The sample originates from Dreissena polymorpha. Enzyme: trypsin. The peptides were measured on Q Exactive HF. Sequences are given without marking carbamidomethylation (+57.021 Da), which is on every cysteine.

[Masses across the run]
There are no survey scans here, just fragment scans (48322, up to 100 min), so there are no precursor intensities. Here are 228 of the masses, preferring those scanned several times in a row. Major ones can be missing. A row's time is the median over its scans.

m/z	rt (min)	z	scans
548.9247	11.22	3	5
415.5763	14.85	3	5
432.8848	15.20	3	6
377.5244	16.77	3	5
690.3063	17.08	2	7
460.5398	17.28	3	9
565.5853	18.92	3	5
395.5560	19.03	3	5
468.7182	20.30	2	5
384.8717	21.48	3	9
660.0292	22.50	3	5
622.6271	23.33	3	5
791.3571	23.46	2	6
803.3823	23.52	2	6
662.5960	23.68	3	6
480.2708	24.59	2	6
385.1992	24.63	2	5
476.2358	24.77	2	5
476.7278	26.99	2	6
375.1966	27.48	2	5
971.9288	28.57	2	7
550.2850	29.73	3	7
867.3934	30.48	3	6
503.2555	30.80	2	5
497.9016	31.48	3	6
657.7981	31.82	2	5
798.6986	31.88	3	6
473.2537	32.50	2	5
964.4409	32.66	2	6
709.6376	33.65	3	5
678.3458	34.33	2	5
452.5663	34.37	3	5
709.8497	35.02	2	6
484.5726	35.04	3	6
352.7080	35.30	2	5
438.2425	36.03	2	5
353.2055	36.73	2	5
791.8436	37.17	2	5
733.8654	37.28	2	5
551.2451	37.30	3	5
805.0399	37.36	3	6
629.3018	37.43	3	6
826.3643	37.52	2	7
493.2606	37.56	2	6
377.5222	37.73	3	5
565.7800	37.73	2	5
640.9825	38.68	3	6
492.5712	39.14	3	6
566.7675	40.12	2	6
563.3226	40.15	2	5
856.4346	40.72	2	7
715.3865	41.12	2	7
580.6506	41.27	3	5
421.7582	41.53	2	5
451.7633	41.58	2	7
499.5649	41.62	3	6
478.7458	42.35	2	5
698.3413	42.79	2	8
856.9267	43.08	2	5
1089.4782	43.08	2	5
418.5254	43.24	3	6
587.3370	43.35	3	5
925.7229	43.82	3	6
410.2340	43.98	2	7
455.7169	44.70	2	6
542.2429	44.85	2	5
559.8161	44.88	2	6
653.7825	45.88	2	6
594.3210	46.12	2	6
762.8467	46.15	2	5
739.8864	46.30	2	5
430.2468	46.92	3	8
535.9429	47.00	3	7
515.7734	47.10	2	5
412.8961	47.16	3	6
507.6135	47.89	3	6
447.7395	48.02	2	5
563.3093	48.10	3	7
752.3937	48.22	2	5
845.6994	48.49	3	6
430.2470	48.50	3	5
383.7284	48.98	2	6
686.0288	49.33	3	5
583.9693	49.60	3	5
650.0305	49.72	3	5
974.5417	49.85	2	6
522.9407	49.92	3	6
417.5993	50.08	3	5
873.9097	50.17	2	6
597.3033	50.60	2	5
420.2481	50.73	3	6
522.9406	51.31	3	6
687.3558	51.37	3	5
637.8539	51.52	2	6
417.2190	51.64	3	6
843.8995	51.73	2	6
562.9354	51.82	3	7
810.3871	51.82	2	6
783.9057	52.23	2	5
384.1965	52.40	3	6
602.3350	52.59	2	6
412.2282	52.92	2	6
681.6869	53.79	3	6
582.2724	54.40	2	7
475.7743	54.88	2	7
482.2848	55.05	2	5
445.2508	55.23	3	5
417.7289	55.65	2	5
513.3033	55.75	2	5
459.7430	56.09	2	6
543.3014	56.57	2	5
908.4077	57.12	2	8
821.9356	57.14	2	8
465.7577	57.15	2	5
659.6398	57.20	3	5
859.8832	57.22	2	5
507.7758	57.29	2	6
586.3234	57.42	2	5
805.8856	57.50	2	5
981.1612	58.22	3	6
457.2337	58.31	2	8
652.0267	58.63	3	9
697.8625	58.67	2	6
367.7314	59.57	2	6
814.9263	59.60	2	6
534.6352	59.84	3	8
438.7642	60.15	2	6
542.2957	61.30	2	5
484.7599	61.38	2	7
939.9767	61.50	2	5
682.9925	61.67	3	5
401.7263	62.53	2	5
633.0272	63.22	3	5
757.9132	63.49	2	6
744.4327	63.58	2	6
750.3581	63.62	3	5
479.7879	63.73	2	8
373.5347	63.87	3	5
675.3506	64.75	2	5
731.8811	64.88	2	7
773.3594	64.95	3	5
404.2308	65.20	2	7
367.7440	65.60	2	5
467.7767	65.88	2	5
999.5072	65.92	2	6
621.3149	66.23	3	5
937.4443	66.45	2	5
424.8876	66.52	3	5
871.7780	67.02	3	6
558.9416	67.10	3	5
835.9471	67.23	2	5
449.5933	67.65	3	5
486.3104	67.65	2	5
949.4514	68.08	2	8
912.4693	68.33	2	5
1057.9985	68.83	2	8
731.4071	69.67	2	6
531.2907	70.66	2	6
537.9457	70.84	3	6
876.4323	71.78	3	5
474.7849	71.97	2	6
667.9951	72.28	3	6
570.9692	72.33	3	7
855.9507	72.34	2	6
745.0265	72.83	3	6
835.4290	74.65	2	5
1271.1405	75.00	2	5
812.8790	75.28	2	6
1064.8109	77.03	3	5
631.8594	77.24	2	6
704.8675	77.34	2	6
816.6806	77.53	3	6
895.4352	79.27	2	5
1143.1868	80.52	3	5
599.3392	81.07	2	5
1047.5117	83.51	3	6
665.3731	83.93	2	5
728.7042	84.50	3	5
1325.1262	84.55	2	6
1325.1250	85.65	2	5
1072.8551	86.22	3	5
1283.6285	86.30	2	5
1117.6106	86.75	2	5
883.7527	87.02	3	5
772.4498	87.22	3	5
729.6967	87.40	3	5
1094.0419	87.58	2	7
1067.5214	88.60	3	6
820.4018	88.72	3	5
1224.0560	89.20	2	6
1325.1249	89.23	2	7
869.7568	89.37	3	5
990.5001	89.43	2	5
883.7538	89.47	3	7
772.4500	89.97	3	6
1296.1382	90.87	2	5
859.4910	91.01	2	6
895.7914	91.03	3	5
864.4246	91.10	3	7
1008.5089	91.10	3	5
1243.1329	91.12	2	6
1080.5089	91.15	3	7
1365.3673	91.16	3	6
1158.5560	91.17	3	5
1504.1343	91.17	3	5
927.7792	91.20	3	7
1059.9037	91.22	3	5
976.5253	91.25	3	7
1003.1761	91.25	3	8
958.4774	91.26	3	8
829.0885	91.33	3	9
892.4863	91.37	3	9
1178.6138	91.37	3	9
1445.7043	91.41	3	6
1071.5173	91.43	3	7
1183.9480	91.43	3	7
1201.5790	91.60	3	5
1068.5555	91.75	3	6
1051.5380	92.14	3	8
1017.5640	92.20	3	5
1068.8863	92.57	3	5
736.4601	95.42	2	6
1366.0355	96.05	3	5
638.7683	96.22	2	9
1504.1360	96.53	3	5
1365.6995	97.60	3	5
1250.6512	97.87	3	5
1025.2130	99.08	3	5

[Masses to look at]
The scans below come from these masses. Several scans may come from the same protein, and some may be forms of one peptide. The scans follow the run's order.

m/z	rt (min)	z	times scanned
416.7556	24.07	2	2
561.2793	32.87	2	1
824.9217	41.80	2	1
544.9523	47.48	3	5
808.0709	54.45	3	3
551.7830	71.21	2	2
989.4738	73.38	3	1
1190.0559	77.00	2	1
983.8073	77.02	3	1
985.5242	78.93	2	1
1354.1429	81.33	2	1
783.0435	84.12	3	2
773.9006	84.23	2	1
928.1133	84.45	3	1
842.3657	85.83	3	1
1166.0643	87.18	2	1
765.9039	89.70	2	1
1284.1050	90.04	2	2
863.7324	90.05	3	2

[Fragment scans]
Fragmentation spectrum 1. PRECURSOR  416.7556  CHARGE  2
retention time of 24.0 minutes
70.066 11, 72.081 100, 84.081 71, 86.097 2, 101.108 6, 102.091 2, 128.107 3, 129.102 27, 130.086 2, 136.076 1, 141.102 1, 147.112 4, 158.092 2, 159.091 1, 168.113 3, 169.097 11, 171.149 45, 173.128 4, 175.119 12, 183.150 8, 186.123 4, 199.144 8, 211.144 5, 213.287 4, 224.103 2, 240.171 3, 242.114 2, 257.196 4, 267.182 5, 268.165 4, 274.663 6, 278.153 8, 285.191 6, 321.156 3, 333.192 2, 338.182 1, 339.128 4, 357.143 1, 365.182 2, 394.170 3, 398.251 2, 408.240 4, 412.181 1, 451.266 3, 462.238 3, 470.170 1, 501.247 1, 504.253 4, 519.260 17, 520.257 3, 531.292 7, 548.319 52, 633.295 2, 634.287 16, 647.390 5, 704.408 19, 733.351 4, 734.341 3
Proposed sequence: KGVPLYR [confident, 99%]
From: Enolase (DPMN_159151, A0A9D4IQG2)
Annotation:
| m/z | ion |
|---|---|
| 175.12 | y1 +R |
| 338.18 | y2 +Y |
| 451.27 | y3 +L |
| 548.32 | y4 +P |
| 274.66 | y4 2+ |
| 647.39 | y5 +V |
| 704.41 | y6 +G |
| 186.12 | b2 +KG |
| 285.19 | b3 +V |
| 158.09 | y1-NH3 |
| 321.16 | y2-NH3 |
| 531.29 | y4-NH3 |
| 168.11 | b2-H2O |
| 169.10 | b2-NH3 |
| 267.18 | b3-H2O |
| 268.17 | b3-NH3 |
| 101.11 | a1 |
| 257.20 | a3 |
| 408.24 | precursor-NH3 2+ |
| 183.15 | internal PL-CO |
| 211.14 | internal PL |
| 70.07 | immonium P |
| 72.08 | immonium V |
| 84.08 | immonium K-NH3 |
| 86.10 | immonium L/I |
| 136.08 | immonium Y |
Likely interfering peptide: VVDGPSMK (2+), giving y1 147.11, b2 199.14, y2 278.15, y3 365.18, y4 462.24, y5 519.26, y6 634.29, y7 733.35

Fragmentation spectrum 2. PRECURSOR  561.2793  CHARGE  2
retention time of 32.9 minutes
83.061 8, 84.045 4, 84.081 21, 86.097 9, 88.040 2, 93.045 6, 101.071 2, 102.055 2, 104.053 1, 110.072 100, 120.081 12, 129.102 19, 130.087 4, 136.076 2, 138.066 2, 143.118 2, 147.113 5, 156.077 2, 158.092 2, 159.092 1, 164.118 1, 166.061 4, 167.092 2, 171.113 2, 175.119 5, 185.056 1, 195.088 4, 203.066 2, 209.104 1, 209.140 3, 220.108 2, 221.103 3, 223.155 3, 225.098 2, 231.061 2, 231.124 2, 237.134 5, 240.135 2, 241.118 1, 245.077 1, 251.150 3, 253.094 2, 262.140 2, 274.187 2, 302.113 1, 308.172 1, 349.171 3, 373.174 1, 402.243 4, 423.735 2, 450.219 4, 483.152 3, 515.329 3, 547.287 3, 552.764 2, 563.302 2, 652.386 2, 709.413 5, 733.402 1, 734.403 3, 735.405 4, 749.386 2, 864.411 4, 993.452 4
Proposed sequence: KEDWLTSDK [probable, 90%]
From: Enolase (DPMN_159151, A0A9D4IQG2)
Annotation:
| m/z | ion |
|---|---|
| 147.11 | y1 +K |
| 262.14 | y2 +D |
| 349.17 | y3 +S |
| 450.22 | y4 +T |
| 563.30 | y5 +L |
| 749.39 | y6 +W |
| 864.41 | y7 +D |
| 993.45 | y8 +E |
| 373.17 | b3 +KED |
| 129.10 | y1-H2O |
| 130.09 | y1-NH3 |
| 240.14 | b2-H2O |
| 241.12 | b2-NH3 |
| 552.76 | precursor-NH3 2+ |
| 84.05 | immonium E-H2O |
| 84.08 | immonium K-NH3 |
| 86.10 | immonium L/I |
| 88.04 | immonium D |
| 102.06 | immonium E |
| 159.09 | immonium W |

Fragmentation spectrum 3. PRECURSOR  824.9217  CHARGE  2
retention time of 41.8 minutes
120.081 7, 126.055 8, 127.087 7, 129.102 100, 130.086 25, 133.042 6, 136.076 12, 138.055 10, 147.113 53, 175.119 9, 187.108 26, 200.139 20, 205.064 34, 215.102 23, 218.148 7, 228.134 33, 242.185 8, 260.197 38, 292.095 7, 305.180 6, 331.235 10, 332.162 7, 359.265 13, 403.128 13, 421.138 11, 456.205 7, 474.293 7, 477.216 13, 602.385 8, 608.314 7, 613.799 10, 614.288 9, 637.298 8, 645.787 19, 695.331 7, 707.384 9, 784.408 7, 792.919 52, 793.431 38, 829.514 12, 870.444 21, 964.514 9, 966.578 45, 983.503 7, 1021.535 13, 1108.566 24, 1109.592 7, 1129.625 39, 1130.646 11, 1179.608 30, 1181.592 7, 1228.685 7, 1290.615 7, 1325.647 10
Proposed sequence: M[Oxidation]GSEVYHNLKDVIK [confident, 99%]
From: Enolase (DPMN_159151, A0A9D4IQG2)
Annotation:
| m/z | ion |
|---|---|
| 147.11 | y1 +K |
| 260.20 | y2 +I |
| 359.27 | y3 +V |
| 474.29 | y4 +D |
| 602.39 | y5 +K |
| 829.51 | y7 +NL |
| 966.58 | y8 +H |
| 1129.63 | y9 +Y |
| 205.06 | b2 +M[Oxidation]G |
| 292.10 | b3 +S |
| 421.14 | b4 +E |
| 645.79 | b11 2+ |
| 695.33 | b12 2+ +V |
| 129.10 | y1-H2O |
| 130.09 | y1-NH3 |
| 242.19 | y2-H2O |
| 403.13 | b4-H2O |
| 456.21 | b5-CH4SO |
| 1325.65 | b12-CH4SO |
| 792.92 | precursor-CH4SO 2+ |
| 136.08 | immonium Y |

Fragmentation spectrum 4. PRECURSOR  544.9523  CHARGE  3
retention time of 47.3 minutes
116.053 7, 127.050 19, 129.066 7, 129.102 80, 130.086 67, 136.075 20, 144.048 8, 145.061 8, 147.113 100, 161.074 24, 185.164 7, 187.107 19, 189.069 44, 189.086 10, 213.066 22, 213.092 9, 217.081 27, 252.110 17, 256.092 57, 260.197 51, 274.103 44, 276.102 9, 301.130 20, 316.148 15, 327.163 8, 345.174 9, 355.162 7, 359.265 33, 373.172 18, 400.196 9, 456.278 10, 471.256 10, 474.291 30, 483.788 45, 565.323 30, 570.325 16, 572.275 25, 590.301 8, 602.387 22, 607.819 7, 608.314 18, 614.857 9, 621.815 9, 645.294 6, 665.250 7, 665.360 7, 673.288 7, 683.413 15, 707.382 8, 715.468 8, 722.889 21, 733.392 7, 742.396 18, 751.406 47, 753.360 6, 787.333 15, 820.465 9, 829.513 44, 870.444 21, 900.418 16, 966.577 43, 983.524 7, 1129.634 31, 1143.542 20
Compared with scan 3, the neutral mass is about 15.99 Da lighter. The peaks in common include scan 3's y1, y2, y3, y4, y5, y7, y8 and y9. Moved by the same mass: that scan's b2 to 189.07, b3 to 276.10.
Proposed sequence: MGSEVYHNLKDVIK [confident, 99%]
From: Enolase (DPMN_159151, A0A9D4IQG2)
Annotation:
| m/z | ion |
|---|---|
| 147.11 | y1 +K |
| 260.20 | y2 +I |
| 359.27 | y3 +V |
| 474.29 | y4 +D |
| 602.39 | y5 +K |
| 715.47 | y6 +L |
| 829.51 | y7 +N |
| 966.58 | y8 +H |
| 483.79 | y8 2+ |
| 1129.63 | y9 +Y |
| 565.32 | y9 2+ |
| 614.86 | y10 2+ +V |
| 722.89 | y12 2+ +SE |
| 751.41 | y13 2+ +G |
| 189.07 | b2 +MG |
| 276.10 | b3 +S |
| 129.10 | y1-H2O |
| 130.09 | y1-NH3 |
| 456.28 | y4-H2O |
| 742.40 | y13-H2O 2+ |
| 161.07 | a2 |
| 127.05 | internal GS-H2O |
| 145.06 | internal GS |
| 189.09 | internal SE-CO |
| 217.08 | internal SE |
| 252.11 | internal HN |
| 256.09 | internal GSE-H2O |
| 274.10 | internal GSE |
| 301.13 | internal YH |
| 316.15 | internal SEV |
| 373.17 | internal GSEV |
| 400.20 | internal VYH |
| 471.26 | internal NLKD |
| 136.08 | immonium Y |

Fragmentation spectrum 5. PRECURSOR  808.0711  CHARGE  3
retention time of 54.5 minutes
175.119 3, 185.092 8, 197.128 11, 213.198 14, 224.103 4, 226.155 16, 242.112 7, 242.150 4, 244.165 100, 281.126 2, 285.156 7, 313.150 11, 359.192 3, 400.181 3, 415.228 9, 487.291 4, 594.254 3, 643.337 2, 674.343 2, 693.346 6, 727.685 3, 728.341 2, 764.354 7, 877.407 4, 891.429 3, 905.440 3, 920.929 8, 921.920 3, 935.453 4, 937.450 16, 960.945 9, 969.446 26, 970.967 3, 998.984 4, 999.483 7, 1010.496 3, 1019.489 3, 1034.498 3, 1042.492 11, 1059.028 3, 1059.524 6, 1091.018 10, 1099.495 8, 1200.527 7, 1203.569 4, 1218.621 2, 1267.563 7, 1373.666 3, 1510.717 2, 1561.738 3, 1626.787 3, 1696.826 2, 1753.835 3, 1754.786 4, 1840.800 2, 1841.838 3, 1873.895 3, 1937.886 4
Proposed sequence: AAVPSGASTGIYEALEM[Oxidation]RDKDPK [confident, 99%]
From: Enolase (DPMN_159151, A0A9D4IQG2)
Annotation:
| m/z | ion |
|---|---|
| 244.17 | y2 +PK |
| 359.19 | y3 +D |
| 487.29 | y4 +K |
| 905.44 | y7 +M[Oxidation]RD |
| 1034.50 | y8 +E |
| 1218.62 | y10 +AL |
| 674.34 | y11 2+ +E |
| 1510.72 | y12 +Y |
| 891.43 | y15 2+ +TGI |
| 998.98 | y18 2+ +GAS |
| 1042.49 | y19 2+ +S |
| 1091.02 | y20 2+ +P |
| 727.69 | y20 3+ |
| 242.15 | b3 +AAV |
| 226.16 | y2-H2O |
| 1010.50 | y19-CH4SO 2+ |
| 1059.03 | y20-CH4SO 2+ |
| 224.10 | internal PSG-H2O |
| 242.11 | internal PSG |
| 313.15 | internal PSGA |
| 400.18 | internal PSGAS |
| 999.48 | y18 2+ isotope |
| 1059.52 | y20-CH4SO 2+ isotope |

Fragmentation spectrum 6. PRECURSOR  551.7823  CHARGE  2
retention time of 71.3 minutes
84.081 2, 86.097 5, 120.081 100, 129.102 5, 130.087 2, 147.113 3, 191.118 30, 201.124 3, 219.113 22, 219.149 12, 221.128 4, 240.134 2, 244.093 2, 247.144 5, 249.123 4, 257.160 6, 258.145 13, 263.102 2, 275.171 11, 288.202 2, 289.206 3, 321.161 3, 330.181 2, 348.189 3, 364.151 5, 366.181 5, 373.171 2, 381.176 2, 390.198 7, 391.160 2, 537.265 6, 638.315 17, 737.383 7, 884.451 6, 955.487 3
Proposed sequence: no confident match

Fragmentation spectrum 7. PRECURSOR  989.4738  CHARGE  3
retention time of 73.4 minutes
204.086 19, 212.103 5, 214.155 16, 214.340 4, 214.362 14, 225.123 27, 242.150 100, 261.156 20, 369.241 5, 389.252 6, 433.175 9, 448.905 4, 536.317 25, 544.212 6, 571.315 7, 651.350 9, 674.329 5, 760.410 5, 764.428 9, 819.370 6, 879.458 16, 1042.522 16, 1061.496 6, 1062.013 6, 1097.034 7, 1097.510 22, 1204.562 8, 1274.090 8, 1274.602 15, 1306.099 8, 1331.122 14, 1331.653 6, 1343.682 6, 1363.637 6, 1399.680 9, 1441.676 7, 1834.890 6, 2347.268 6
Proposed sequence: IQIGM[Oxidation]DVAASEFCKDELYDLDFKNK via the M+1 peak [confident, 99%]
From: Enolase (DPMN_159151, A0A9D4IQG2)
Annotation:
| m/z | ion |
|---|---|
| 261.16 | y2 +NK |
| 389.25 | y3 +K |
| 536.32 | y4 +F |
| 651.35 | y5 +D |
| 764.43 | y6 +L |
| 879.46 | y7 +D |
| 1042.52 | y8 +Y |
| 1399.68 | y11 +DEL |
| 1834.89 | y14 +FCK |
| 1061.50 | y17 2+ +ASE |
| 1306.10 | y22 2+ |
| 242.15 | b2 +IQ |
| 674.33 | b6 |
| 1274.09 | y22-CH4SO 2+ |
| 225.12 | b2-NH3 |
| 214.16 | a2 |
| 433.18 | internal IGM[Oxidation]D |
| 1274.60 | y22-CH4SO 2+ isotope |

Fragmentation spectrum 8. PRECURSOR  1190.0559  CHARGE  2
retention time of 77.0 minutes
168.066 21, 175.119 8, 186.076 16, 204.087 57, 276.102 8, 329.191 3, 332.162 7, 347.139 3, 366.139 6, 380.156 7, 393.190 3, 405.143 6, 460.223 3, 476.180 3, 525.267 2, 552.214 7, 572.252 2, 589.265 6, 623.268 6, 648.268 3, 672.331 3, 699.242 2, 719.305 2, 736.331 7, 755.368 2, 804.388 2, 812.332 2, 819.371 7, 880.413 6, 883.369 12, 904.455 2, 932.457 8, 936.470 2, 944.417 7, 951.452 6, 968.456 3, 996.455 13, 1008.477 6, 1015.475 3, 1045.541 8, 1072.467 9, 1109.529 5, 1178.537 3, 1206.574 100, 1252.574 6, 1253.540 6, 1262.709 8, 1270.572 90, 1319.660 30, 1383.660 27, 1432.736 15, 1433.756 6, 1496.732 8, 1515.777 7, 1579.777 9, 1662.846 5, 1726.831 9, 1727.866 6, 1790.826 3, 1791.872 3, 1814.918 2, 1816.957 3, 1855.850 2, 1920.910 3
Proposed sequence: LAMQEFM[Dioxidation]ILPTGASSFTEAM[Oxidation]R [unlikely, 30%]; alternatively LAM[Dioxidation]QEFMILPTGASSFTEAM[Oxidation]R [unlikely, 10%]
From: Enolase (DPMN_159151, A0A9D4IQG2), if the peptide is right
Annotation under the best match:
| m/z | ion |
|---|---|
| 175.12 | y1 +R |
| 393.19 | y3 +AM[Oxidation] |
| 944.42 | y8 |
| 1072.47 | y10 +GA |
| 1270.57 | y12 +PT |
| 1383.66 | y13 +L |
| 1496.73 | y14 +I |
| 968.46 | y17 2+ +EFM[Dioxidation] |
| 883.37 | b7 |
| 996.46 | b8 +I |
| 1109.53 | b9 +L |
| 1206.57 | b10 +P |
| 329.19 | y3-CH4SO |
| 880.41 | y8-CH4SO |
| 951.45 | y9-CH4SO |
| 1008.48 | y10-CH4SO |
| 1252.57 | y12-H2O |
| 1253.54 | y12-NH3 |
| 1319.66 | y13-CH4SO |
| 1432.74 | y14-CH4SO |

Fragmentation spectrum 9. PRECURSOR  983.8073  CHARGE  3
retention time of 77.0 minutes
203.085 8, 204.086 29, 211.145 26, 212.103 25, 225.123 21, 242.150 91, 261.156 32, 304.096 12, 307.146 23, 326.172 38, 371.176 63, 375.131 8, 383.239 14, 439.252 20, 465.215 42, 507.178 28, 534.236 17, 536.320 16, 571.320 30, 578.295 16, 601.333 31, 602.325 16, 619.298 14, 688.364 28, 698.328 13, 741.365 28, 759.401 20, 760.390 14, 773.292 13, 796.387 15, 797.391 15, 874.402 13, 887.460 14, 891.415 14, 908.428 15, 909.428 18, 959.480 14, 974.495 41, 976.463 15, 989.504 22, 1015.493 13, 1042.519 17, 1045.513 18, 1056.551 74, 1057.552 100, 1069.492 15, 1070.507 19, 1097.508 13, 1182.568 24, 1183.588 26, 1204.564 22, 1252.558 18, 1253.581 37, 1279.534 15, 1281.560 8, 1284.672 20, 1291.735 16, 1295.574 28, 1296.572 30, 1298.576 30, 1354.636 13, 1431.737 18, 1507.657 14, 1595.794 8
Proposed sequence: IQIGMDVAASEFCKDELYDLDFKNK [probable, 90%]
From: Enolase (DPMN_159151, A0A9D4IQG2)
Annotation:
| m/z | ion |
|---|---|
| 261.16 | y2 +NK |
| 536.32 | y4 +FK |
| 326.17 | y5 2+ +D |
| 1042.52 | y8 +YDL |
| 1354.64 | y23 2+ |
| 242.15 | b2 +IQ |
| 909.43 | y14-NH3 2+ |
| 225.12 | b2-NH3 |
Likely interfering peptide: AMEAGGQTTFCLQMENMASQASPSIER (3+), giving b2 203.09, y5 601.33, y6 688.36, y7 759.40, y8 887.46, y9 974.50

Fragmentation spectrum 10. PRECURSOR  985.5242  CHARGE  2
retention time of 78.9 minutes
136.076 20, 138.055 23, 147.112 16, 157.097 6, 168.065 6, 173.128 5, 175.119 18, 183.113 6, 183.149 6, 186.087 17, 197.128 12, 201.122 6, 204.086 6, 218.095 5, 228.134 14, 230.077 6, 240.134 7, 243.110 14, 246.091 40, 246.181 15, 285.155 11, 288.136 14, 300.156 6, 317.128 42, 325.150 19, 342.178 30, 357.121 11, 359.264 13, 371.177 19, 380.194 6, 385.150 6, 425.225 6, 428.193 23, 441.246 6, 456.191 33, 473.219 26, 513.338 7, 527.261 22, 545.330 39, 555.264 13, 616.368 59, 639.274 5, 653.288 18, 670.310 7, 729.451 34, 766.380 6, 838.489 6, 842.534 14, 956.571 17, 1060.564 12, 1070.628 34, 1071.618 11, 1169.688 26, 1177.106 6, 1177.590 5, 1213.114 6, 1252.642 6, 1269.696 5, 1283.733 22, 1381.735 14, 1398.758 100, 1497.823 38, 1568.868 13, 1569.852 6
Proposed sequence: GVMNAVN[Deamidated]NVNNIIAGELVK [probable, 95%]
From: Enolase (DPMN_159151, A0A9D4IQG2)
Annotation:
| m/z | ion |
|---|---|
| 147.11 | y1 +K |
| 246.18 | y2 +V |
| 359.26 | y3 +L |
| 545.33 | y5 +GE |
| 616.37 | y6 +A |
| 729.45 | y7 +I |
| 842.53 | y8 +I |
| 956.57 | y9 +N |
| 1070.63 | y10 +N |
| 1169.69 | y11 +V |
| 1283.73 | y12 +N |
| 1398.76 | y13 +N[Deamidated] |
| 1497.82 | y14 +V |
| 1568.87 | y15 +A |
| 157.10 | b2 +GV |
| 288.14 | b3 +M |
| 473.22 | b5 +NA |
| 1381.74 | y13-NH3 |
| 385.15 | b4-NH3 |
| 456.19 | b5-NH3 |
| 555.26 | b6-NH3 |
| 186.09 | internal NA |
| 218.10 | internal MN-CO |
| 228.13 | internal NI |
| 230.08 | internal N[Deamidated]N |
| 246.09 | internal MN |
| 285.16 | internal NAV |
| 300.16 | internal GEL |
| 317.13 | internal MNA |
| 342.18 | internal NNI |
| 441.25 | internal VNNI |

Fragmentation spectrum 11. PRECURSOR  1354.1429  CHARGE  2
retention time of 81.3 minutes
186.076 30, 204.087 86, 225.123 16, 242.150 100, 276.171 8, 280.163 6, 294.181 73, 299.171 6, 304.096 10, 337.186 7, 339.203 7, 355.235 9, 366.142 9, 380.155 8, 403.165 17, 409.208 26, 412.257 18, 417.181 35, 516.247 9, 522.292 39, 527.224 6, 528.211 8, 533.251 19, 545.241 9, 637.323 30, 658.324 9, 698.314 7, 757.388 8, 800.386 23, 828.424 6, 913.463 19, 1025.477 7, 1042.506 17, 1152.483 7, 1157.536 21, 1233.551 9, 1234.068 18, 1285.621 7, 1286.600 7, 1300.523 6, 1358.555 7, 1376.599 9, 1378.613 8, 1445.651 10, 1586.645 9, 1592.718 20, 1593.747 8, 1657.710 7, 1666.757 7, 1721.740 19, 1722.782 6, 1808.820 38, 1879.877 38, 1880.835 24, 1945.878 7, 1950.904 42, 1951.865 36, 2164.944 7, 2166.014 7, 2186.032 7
Against scan 9, this peptide measures about 242.13 Da lighter. Shared peaks include scan 9's b2. Moved by the same mass, divided by the ion's charge: that scan's y8 to 800.39 (y6 here), y23 2+ to 1233.55 (y21 2+ here).
Proposed sequence: IQIGMDVAASEFCKDELYDLDFK [probable, 90%]
From: Enolase (DPMN_159151, A0A9D4IQG2)
Annotation:
| m/z | ion |
|---|---|
| 294.18 | y2 +FK |
| 409.21 | y3 +D |
| 522.29 | y4 +L |
| 637.32 | y5 +D |
| 800.39 | y6 +Y |
| 913.46 | y7 +L |
| 1042.51 | y8 +E |
| 1157.54 | y9 +D |
| 1285.62 | y10 +K |
| 1445.65 | y11 +C |
| 1592.72 | y12 +F |
| 1721.74 | y13 +E |
| 1808.82 | y14 +S |
| 1879.88 | y15 +A |
| 1950.90 | y16 +A |
| 1025.48 | y17 2+ +V |
| 2164.94 | y18 +D |
| 1233.55 | y21 2+ +IGM |
| 242.15 | b2 +IQ |
| 355.24 | b3 +I |
| 412.26 | b4 +G |
| 658.32 | b6 +MD |
| 757.39 | b7 +V |
| 828.42 | b8 +A |
| 276.17 | y2-H2O |
| 225.12 | b2-NH3 |
| 299.17 | internal QIG |
| 304.10 | internal GMD |
| 403.17 | internal GMDV |
| 417.18 | internal IGMD |

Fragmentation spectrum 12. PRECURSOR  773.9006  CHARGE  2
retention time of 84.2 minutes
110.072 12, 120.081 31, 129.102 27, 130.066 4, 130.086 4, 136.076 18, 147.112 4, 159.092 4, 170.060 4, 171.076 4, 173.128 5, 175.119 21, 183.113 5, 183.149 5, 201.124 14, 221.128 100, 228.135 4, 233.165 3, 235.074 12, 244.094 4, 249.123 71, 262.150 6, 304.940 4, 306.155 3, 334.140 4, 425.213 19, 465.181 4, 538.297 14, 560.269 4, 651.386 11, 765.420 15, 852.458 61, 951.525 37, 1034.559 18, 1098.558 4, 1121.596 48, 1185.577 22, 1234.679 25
Proposed sequence: TFLSM[Oxidation]VSNLLYSR [confident, 99%]
From: Proteasome subunit beta (DPMN_057576, A0A9D4HEI1)
Annotation:
| m/z | ion |
|---|---|
| 175.12 | y1 +R |
| 262.15 | y2 +S |
| 425.21 | y3 +Y |
| 538.30 | y4 +L |
| 651.39 | y5 +L |
| 765.42 | y6 +N |
| 852.46 | y7 +S |
| 951.53 | y8 +V |
| 1098.56 | y9 +M[Oxidation] |
| 1185.58 | y10 +S |
| 249.12 | b2 +TF |
| 1034.56 | y9-CH4SO |
| 1121.60 | y10-CH4SO |
| 1234.68 | y11-CH4SO |
| 221.13 | a2 |
| 173.13 | internal LS-CO |
| 183.11 | internal LS-H2O |
| 201.12 | internal LS |
| 228.14 | internal NL |
| 235.07 | internal SM[Oxidation] |
| 334.14 | internal SM[Oxidation]V |
| 120.08 | immonium F |
| 136.08 | immonium Y |

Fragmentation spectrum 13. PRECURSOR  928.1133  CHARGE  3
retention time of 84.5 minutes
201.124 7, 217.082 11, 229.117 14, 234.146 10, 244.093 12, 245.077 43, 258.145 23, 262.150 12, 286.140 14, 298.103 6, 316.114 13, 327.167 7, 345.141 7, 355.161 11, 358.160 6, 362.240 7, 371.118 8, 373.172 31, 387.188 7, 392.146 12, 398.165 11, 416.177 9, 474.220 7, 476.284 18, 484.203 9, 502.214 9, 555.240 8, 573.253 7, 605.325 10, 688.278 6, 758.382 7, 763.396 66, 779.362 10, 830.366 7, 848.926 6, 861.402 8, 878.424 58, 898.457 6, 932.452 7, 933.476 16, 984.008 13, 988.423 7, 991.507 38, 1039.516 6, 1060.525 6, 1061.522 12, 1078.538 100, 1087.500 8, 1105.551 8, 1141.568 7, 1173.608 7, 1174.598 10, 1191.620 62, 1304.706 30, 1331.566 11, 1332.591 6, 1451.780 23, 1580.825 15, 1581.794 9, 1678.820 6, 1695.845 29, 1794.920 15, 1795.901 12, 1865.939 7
Proposed sequence: SGLDEADQTAVDEFLLSLDGTENKSK [confident, 99%]
From: Enolase (DPMN_159151, A0A9D4IQG2)
Annotation:
| m/z | ion |
|---|---|
| 234.15 | y2 +SK |
| 362.24 | y3 +K |
| 476.28 | y4 +N |
| 605.33 | y5 +E |
| 763.40 | y7 +GT |
| 878.42 | y8 +D |
| 991.51 | y9 +L |
| 1078.54 | y10 +S |
| 1191.62 | y11 +L |
| 1304.71 | y12 +L |
| 1451.78 | y13 +F |
| 1580.83 | y14 +E |
| 1695.85 | y15 +D |
| 1794.92 | y16 +V |
| 1865.94 | y17 +A |
| 933.48 | y17 2+ |
| 984.01 | y18 2+ +T |
| 1105.55 | y20 2+ +DQ |
| 258.15 | b3 +SGL |
| 373.17 | b4 +D |
| 502.21 | b5 +E |
| 573.25 | b6 +A |
| 688.28 | b7 +D |
| 988.42 | b10 +QTA |
| 1087.50 | b11 +V |
| 1331.57 | b13 +DE |
| 861.40 | y8-NH3 |
| 1060.53 | y10-H2O |
| 1061.52 | y10-NH3 |
| 1173.61 | y11-H2O |
| 1174.60 | y11-NH3 |
| 1678.82 | y15-NH3 |
| 1039.52 | y19-NH3 2+ |
| 355.16 | b4-H2O |
| 484.20 | b5-H2O |
| 555.24 | b6-H2O |
| 474.22 | a5 |
| 201.12 | internal LS |
| 217.08 | internal DE-CO |
| 229.12 | internal LD |
| 244.09 | internal DQ |
| 245.08 | internal DE |
| 286.14 | internal GLD |
| 298.10 | internal DEA-H2O |
| 316.11 | internal DEA |
| 345.14 | internal DQT |
| 358.16 | internal LDE |
| 387.19 | internal TAVD |
| 392.15 | internal DEF |
| 416.18 | internal ADQT |

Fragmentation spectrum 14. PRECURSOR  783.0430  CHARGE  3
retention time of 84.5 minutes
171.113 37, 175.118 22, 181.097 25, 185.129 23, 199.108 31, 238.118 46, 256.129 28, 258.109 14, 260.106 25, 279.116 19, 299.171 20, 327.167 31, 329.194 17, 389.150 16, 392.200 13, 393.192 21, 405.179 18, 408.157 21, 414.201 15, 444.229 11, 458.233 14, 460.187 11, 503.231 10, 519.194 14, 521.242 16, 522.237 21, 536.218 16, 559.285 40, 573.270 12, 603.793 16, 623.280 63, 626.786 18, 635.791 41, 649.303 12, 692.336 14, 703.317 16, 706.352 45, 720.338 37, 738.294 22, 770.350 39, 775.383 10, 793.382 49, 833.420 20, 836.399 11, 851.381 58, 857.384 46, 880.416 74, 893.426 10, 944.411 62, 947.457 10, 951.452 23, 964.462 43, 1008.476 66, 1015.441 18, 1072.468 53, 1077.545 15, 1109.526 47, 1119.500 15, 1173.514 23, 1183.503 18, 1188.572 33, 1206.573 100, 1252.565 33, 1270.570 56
Proposed sequence: LAMQEFMILPTGASSFTEAM[Oxidation]R [confident, 99%]
From: Enolase (DPMN_159151, A0A9D4IQG2)
Annotation:
| m/z | ion |
|---|---|
| 175.12 | y1 +R |
| 393.19 | y3 +AM[Oxidation] |
| 522.24 | y4 +E |
| 623.28 | y5 +T |
| 770.35 | y6 +F |
| 857.38 | y7 +S |
| 944.41 | y8 +S |
| 1015.44 | y9 +A |
| 1072.47 | y10 +G |
| 1173.51 | y11 +T |
| 1270.57 | y12 +P |
| 635.79 | y12 2+ |
| 692.34 | y13 2+ +L |
| 185.13 | b2 +LA |
| 444.23 | b4 +MQ |
| 573.27 | b5 +E |
| 720.34 | b6 +F |
| 851.38 | b7 +M |
| 964.46 | b8 +I |
| 1077.55 | b9 +L |
| 329.19 | y3-CH4SO |
| 458.23 | y4-CH4SO |
| 559.29 | y5-CH4SO |
| 706.35 | y6-CH4SO |
| 793.38 | y7-CH4SO |
| 880.42 | y8-CH4SO |
| 951.45 | y9-CH4SO |
| 1008.48 | y10-CH4SO |
| 1109.53 | y11-CH4SO |
| 1206.57 | y12-CH4SO |
| 1252.57 | y12-H2O |
| 603.79 | y12-CH4SO 2+ |
| 626.79 | y12-H2O 2+ |
| 703.32 | b6-NH3 |
| 171.11 | internal PT-CO |
| 181.10 | internal PT-H2O |
| 199.11 | internal PT |
| 238.12 | internal PTG-H2O |
| 256.13 | internal PTG |
| 258.11 | internal QE |
| 260.11 | internal MQ |
| 279.12 | internal FM |
| 327.17 | internal PTGA |
| 389.15 | internal MQE |
| 392.20 | internal FMI |
| 405.18 | internal QEF |
| 408.16 | internal EFM |
| 414.20 | internal PTGAS |
| 460.19 | internal AMQE |
| 521.24 | internal EFMI |
| 536.22 | internal MQEF |

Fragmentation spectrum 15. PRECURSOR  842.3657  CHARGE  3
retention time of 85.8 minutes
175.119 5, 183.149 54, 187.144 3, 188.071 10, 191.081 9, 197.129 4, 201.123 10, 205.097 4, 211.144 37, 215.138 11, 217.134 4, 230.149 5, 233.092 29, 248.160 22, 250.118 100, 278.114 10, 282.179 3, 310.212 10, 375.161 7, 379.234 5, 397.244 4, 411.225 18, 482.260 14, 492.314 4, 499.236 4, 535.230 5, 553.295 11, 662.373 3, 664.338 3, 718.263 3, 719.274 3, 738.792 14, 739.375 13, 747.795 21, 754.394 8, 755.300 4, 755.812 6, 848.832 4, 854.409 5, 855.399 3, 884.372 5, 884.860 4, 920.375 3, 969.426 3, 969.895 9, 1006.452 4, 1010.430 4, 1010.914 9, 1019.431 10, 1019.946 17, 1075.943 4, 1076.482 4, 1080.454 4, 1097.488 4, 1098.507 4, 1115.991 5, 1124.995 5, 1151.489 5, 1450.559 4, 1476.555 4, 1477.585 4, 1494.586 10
Proposed sequence: NYPIVSIEDPFDQDDWAAYTK plus a calcium ion in place of two protons (+37.947 Da), site not determined [probable, 90%]
From: Enolase (DPMN_159151, A0A9D4IQG2)
Annotation:
| m/z | ion |
|---|---|
| 248.16 | y2 +TK |
| 411.23 | y3 +Y |
| 482.26 | y4 +A |
| 553.30 | y5 +A |
| 739.38 | y6 +W |
| 854.41 | y7 +D |
| 969.43 | y8 +D |
| 1097.49 | y9 +Q |
| 1494.59 | y12 +PFD[Cation:Ca] |
| 747.80 | y12 2+ |
| 969.90 | y16 2+ |
| 1019.43 | y17 2+ +V |
| 278.11 | b2 +NY |
| 375.16 | b3 +P |
| 230.15 | y2-H2O |
| 1080.45 | y9-NH3 |
| 1476.56 | y12-H2O |
| 1477.59 | y12-NH3 |
| 738.79 | y12-H2O 2+ |
| 1010.43 | y17-H2O 2+ |
| 1010.91 | y17-NH3 2+ |
| 1115.99 | y19-NH3 2+ |
| 250.12 | a2 |
| 183.15 | internal PI-CO |
| 201.12 | internal SI |
| 211.14 | internal PI |
| 310.21 | internal PIV |
| 397.24 | internal PIVS |

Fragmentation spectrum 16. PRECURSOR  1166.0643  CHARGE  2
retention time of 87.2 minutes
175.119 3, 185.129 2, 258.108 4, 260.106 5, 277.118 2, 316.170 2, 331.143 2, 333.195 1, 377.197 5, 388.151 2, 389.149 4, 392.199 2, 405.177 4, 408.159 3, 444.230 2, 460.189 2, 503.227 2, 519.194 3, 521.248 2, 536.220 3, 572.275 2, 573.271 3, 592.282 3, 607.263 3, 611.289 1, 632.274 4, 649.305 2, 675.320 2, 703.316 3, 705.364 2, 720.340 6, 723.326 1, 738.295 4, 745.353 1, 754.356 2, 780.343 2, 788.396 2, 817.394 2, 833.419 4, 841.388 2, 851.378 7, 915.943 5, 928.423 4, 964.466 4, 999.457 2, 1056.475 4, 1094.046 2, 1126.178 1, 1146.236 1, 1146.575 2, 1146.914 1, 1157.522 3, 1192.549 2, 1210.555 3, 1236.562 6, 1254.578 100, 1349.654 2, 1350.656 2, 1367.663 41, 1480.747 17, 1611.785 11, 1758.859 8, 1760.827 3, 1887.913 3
Compared with scan 14, the neutral mass is about 15.99 Da lighter. Shared peaks include that scan's b2, b4, b5, b6, b7, b8 and y1. Moved by the same mass: that scan's y3 to 377.20, y6 to 754.36, y7 to 841.39, y8 to 928.42, y9 to 999.46.
Proposed sequence: LAMQEFMILPTGASSFTEAMR [confident, 99%]
From: Enolase (DPMN_159151, A0A9D4IQG2)
Annotation:
| m/z | ion |
|---|---|
| 175.12 | y1 +R |
| 377.20 | y3 +AM |
| 754.36 | y6 +FTE |
| 841.39 | y7 +S |
| 928.42 | y8 +S |
| 999.46 | y9 +A |
| 1056.48 | y10 +G |
| 1157.52 | y11 +T |
| 1254.58 | y12 +P |
| 1367.66 | y13 +L |
| 1480.75 | y14 +I |
| 1611.79 | y15 +M |
| 1758.86 | y16 +F |
| 1887.91 | y17 +E |
| 185.13 | b2 +LA |
| 316.17 | b3 +M |
| 444.23 | b4 +Q |
| 573.27 | b5 +E |
| 720.34 | b6 +F |
| 851.38 | b7 +M |
| 964.47 | b8 +I |
| 1236.56 | y12-H2O |
| 1349.65 | y13-H2O |
| 703.32 | b6-NH3 |
| 258.11 | internal QE |
| 260.11 | internal MQ |
| 277.12 | internal EF |
| 331.14 | internal AMQ |
| 389.15 | internal MQE |
| 392.20 | internal FMI |
| 405.18 | internal QEF |
| 408.16 | internal EFM |
| 460.19 | internal AMQE |
| 536.22 | internal MQEF |
| 1350.66 | y13-H2O isotope |

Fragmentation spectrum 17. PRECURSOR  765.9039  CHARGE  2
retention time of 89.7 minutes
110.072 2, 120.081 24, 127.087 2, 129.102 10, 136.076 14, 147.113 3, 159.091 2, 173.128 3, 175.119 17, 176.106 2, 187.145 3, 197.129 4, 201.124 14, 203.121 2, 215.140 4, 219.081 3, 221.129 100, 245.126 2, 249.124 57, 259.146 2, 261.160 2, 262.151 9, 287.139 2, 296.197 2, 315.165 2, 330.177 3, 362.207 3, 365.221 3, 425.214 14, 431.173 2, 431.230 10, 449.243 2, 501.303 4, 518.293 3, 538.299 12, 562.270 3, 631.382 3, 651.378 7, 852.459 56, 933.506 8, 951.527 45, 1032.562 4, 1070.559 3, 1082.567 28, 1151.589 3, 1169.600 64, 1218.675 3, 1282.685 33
Relative to scan 12, the neutral mass is about 15.99 Da lighter. The peaks in common include that scan's b2, y1, y2, y3, y4, y5, y7 and y8. Shifted by that mass: scan 12's y9 to 1082.57, y10 to 1169.60.
Proposed sequence: TFLSMVSNLLYSR [confident, 99%]
From: Proteasome subunit beta (DPMN_057576, A0A9D4HEI1)
Annotation:
| m/z | ion |
|---|---|
| 175.12 | y1 +R |
| 262.15 | y2 +S |
| 425.21 | y3 +Y |
| 538.30 | y4 +L |
| 651.38 | y5 +L |
| 852.46 | y7 +SN |
| 951.53 | y8 +V |
| 1082.57 | y9 +M |
| 1169.60 | y10 +S |
| 1282.69 | y11 +L |
| 249.12 | b2 +TF |
| 362.21 | b3 +L |
| 449.24 | b4 +S |
| 245.13 | y2-NH3 |
| 1151.59 | y10-H2O |
| 431.23 | b4-H2O |
| 562.27 | b5-H2O |
| 221.13 | a2 |
| 173.13 | internal LS-CO |
| 201.12 | internal LS |
| 219.08 | internal SM |
| 261.16 | internal FL |
| 315.17 | internal SNL |
| 120.08 | immonium F |
| 136.08 | immonium Y |

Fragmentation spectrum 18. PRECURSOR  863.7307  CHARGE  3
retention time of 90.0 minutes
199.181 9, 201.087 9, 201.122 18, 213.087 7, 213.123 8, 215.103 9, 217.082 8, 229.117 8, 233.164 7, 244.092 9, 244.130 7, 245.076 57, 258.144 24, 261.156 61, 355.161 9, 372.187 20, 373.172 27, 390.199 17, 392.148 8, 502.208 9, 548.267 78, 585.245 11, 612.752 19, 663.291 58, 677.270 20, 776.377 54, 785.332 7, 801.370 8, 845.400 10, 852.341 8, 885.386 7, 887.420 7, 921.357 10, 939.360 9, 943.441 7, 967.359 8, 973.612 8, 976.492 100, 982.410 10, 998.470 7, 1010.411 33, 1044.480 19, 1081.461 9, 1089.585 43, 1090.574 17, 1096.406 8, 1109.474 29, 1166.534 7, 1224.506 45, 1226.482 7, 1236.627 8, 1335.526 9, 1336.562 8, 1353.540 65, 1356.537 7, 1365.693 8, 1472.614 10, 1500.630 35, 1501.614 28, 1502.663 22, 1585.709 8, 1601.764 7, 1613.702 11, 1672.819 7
Compared with scan 13, this peptide measures about 193.15 Da lighter. The peaks in common include scan 13's b3, b4 and b5.
Proposed sequence: SGLDEADQTAVDEFLLSLDGTENK + a sodium ion in place of a proton (+21.982 Da) (site open) [probable, 90%]
From: Enolase (DPMN_159151, A0A9D4IQG2)
Annotation:
| m/z | ion |
|---|---|
| 261.16 | y2 +NK |
| 390.20 | y3 +E |
| 548.27 | y5 +GT |
| 663.29 | y6 +D |
| 776.38 | y7 +L |
| 976.49 | y9 +LS |
| 1089.59 | y10 +L |
| 1236.63 | y11 +F |
| 1365.69 | y12 +E |
| 1044.48 | y19 2+ |
| 1166.53 | y21 2+ +DE |
| 258.14 | b3 +SGL |
| 373.17 | b4 +D |
| 502.21 | b5 +E |
| 939.36 | b9 |
| 1010.41 | b10 +A |
| 1109.47 | b11 +V |
| 1224.51 | b12 +D |
| 1353.54 | b13 +E |
| 1500.63 | b14 +F |
| 1613.70 | b15 +L |
| 244.13 | y2-NH3 |
| 372.19 | y3-H2O |
| 845.40 | y8-H2O |
| 355.16 | b4-H2O |
| 921.36 | b9-H2O |
| 1335.53 | b13-H2O |
| 982.41 | a10 |
| 1472.61 | a14 |
| 1585.71 | a15 |
| 201.09 | internal EA |
| 201.12 | internal LS |
| 215.10 | internal VD |
| 217.08 | internal DE-CO |
| 229.12 | internal LD |
| 244.09 | internal EN |
| 245.08 | internal DE |
| 392.15 | internal DEF |

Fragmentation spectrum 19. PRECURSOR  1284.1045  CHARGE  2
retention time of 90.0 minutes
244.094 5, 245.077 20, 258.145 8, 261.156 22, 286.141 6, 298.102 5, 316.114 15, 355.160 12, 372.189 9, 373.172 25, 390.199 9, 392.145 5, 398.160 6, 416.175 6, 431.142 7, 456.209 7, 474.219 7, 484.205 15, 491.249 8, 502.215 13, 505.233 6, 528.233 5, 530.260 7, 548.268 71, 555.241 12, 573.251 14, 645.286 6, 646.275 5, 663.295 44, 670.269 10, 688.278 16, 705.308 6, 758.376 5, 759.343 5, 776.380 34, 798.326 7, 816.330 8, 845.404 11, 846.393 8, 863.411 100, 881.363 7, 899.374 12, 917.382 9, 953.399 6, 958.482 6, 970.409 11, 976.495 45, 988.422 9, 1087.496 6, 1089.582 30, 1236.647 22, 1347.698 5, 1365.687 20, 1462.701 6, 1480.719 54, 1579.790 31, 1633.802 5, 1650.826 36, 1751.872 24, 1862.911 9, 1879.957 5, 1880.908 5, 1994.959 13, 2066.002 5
Compared with scan 18, this peptide measures about 21.98 Da lighter. Recurring here: scan 18's y3, y5, y6, y7, y9, y10, y11 and y12. Moved by the same mass: scan 18's b9 to 917.38, b10 to 988.42, b11 to 1087.50.
Proposed sequence: SGLDEADQTAVDEFLLSLDGTENK [confident, 99%]
From: Enolase (DPMN_159151, A0A9D4IQG2)
Annotation:
| m/z | ion |
|---|---|
| 261.16 | y2 +NK |
| 390.20 | y3 +E |
| 491.25 | y4 +T |
| 548.27 | y5 +G |
| 663.30 | y6 +D |
| 776.38 | y7 +L |
| 863.41 | y8 +S |
| 976.50 | y9 +L |
| 1089.58 | y10 +L |
| 1236.65 | y11 +F |
| 1365.69 | y12 +E |
| 1480.72 | y13 +D |
| 1579.79 | y14 +V |
| 1650.83 | y15 +A |
| 1751.87 | y16 +T |
| 1994.96 | y18 +DQ |
| 2066.00 | y19 +A |
| 258.15 | b3 +SGL |
| 373.17 | b4 +D |
| 502.22 | b5 +E |
| 573.25 | b6 +A |
| 688.28 | b7 +D |
| 816.33 | b8 +Q |
| 917.38 | b9 +T |
| 988.42 | b10 +A |
| 1087.50 | b11 +V |
| 372.19 | y3-H2O |
| 474.22 | y4-NH3 |
| 530.26 | y5-H2O |
| 645.29 | y6-H2O |
| 646.28 | y6-NH3 |
| 758.38 | y7-H2O |
| 845.40 | y8-H2O |
| 846.39 | y8-NH3 |
| 958.48 | y9-H2O |
| 1462.70 | y13-H2O |
| 1633.80 | y15-NH3 |
| 1862.91 | y17-NH3 |
| 355.16 | b4-H2O |
| 484.21 | b5-H2O |
| 555.24 | b6-H2O |
| 670.27 | b7-H2O |
| 798.33 | b8-H2O |
| 899.37 | b9-H2O |
| 970.41 | b10-H2O |
| 244.09 | internal DQ |
| 245.08 | internal DE |
| 286.14 | internal GLD |
| 298.10 | internal DEA-H2O |
| 316.11 | internal DEA |
| 392.15 | internal DEF |
| 416.18 | internal ADQT |
| 431.14 | internal DEAD |
| 505.23 | internal DEFL |

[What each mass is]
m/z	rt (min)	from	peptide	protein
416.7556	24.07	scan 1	KGVPLYR	Enolase (A0A9D4IQG2)
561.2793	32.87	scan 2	KEDWLTSDK	Enolase (A0A9D4IQG2)
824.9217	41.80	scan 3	M[Oxidation]GSEVYHNLKDVIK	Enolase (A0A9D4IQG2)
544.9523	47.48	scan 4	MGSEVYHNLKDVIK	Enolase (A0A9D4IQG2)
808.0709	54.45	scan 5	AAVPSGASTGIYEALEM[Oxidation]RDKDPK	Enolase (A0A9D4IQG2)
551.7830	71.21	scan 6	unknown	-
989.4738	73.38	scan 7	IQIGM[Oxidation]DVAASEFCKDELYDLDFKNK via the M+1 peak	Enolase (A0A9D4IQG2)
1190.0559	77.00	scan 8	LAMQEFM[Dioxidation]ILPTGASSFTEAM[Oxidation]R (only a guess)	Enolase (A0A9D4IQG2), if the peptide is right
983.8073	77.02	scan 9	IQIGMDVAASEFCKDELYDLDFKNK	Enolase (A0A9D4IQG2)
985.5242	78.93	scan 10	GVMNAVN[Deamidated]NVNNIIAGELVK	Enolase (A0A9D4IQG2)
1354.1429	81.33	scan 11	IQIGMDVAASEFCKDELYDLDFK	Enolase (A0A9D4IQG2)
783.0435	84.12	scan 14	LAMQEFMILPTGASSFTEAM[Oxidation]R	Enolase (A0A9D4IQG2)
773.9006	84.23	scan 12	TFLSM[Oxidation]VSNLLYSR	Proteasome subunit beta (A0A9D4HEI1)
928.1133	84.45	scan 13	SGLDEADQTAVDEFLLSLDGTENKSK	Enolase (A0A9D4IQG2)
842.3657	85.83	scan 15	NYPIVSIEDPFDQDDWAAYTK + a calcium ion in place of two protons (+37.947 Da) (site open)	Enolase (A0A9D4IQG2)
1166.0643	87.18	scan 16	LAMQEFMILPTGASSFTEAMR	Enolase (A0A9D4IQG2)
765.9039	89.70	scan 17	TFLSMVSNLLYSR	Proteasome subunit beta (A0A9D4HEI1)
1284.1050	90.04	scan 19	SGLDEADQTAVDEFLLSLDGTENK	Enolase (A0A9D4IQG2)
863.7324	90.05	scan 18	SGLDEADQTAVDEFLLSLDGTENK with a sodium ion in place of a proton (+21.982 Da); the site is not settled	Enolase (A0A9D4IQG2)

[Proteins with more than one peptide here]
- Scans 1, 2, 3, 4, 5, 7, 9, 10, 11, 13, 14, 15, 16, 18 and 19: 11 peptides of Enolase (DPMN_159151, A0A9D4IQG2). These scans cover residues 33-55, 61-105, 126-132, 163-197, 240-264, 268-276 and 287-307 of its 436 residues. Scan 8 may belong here too.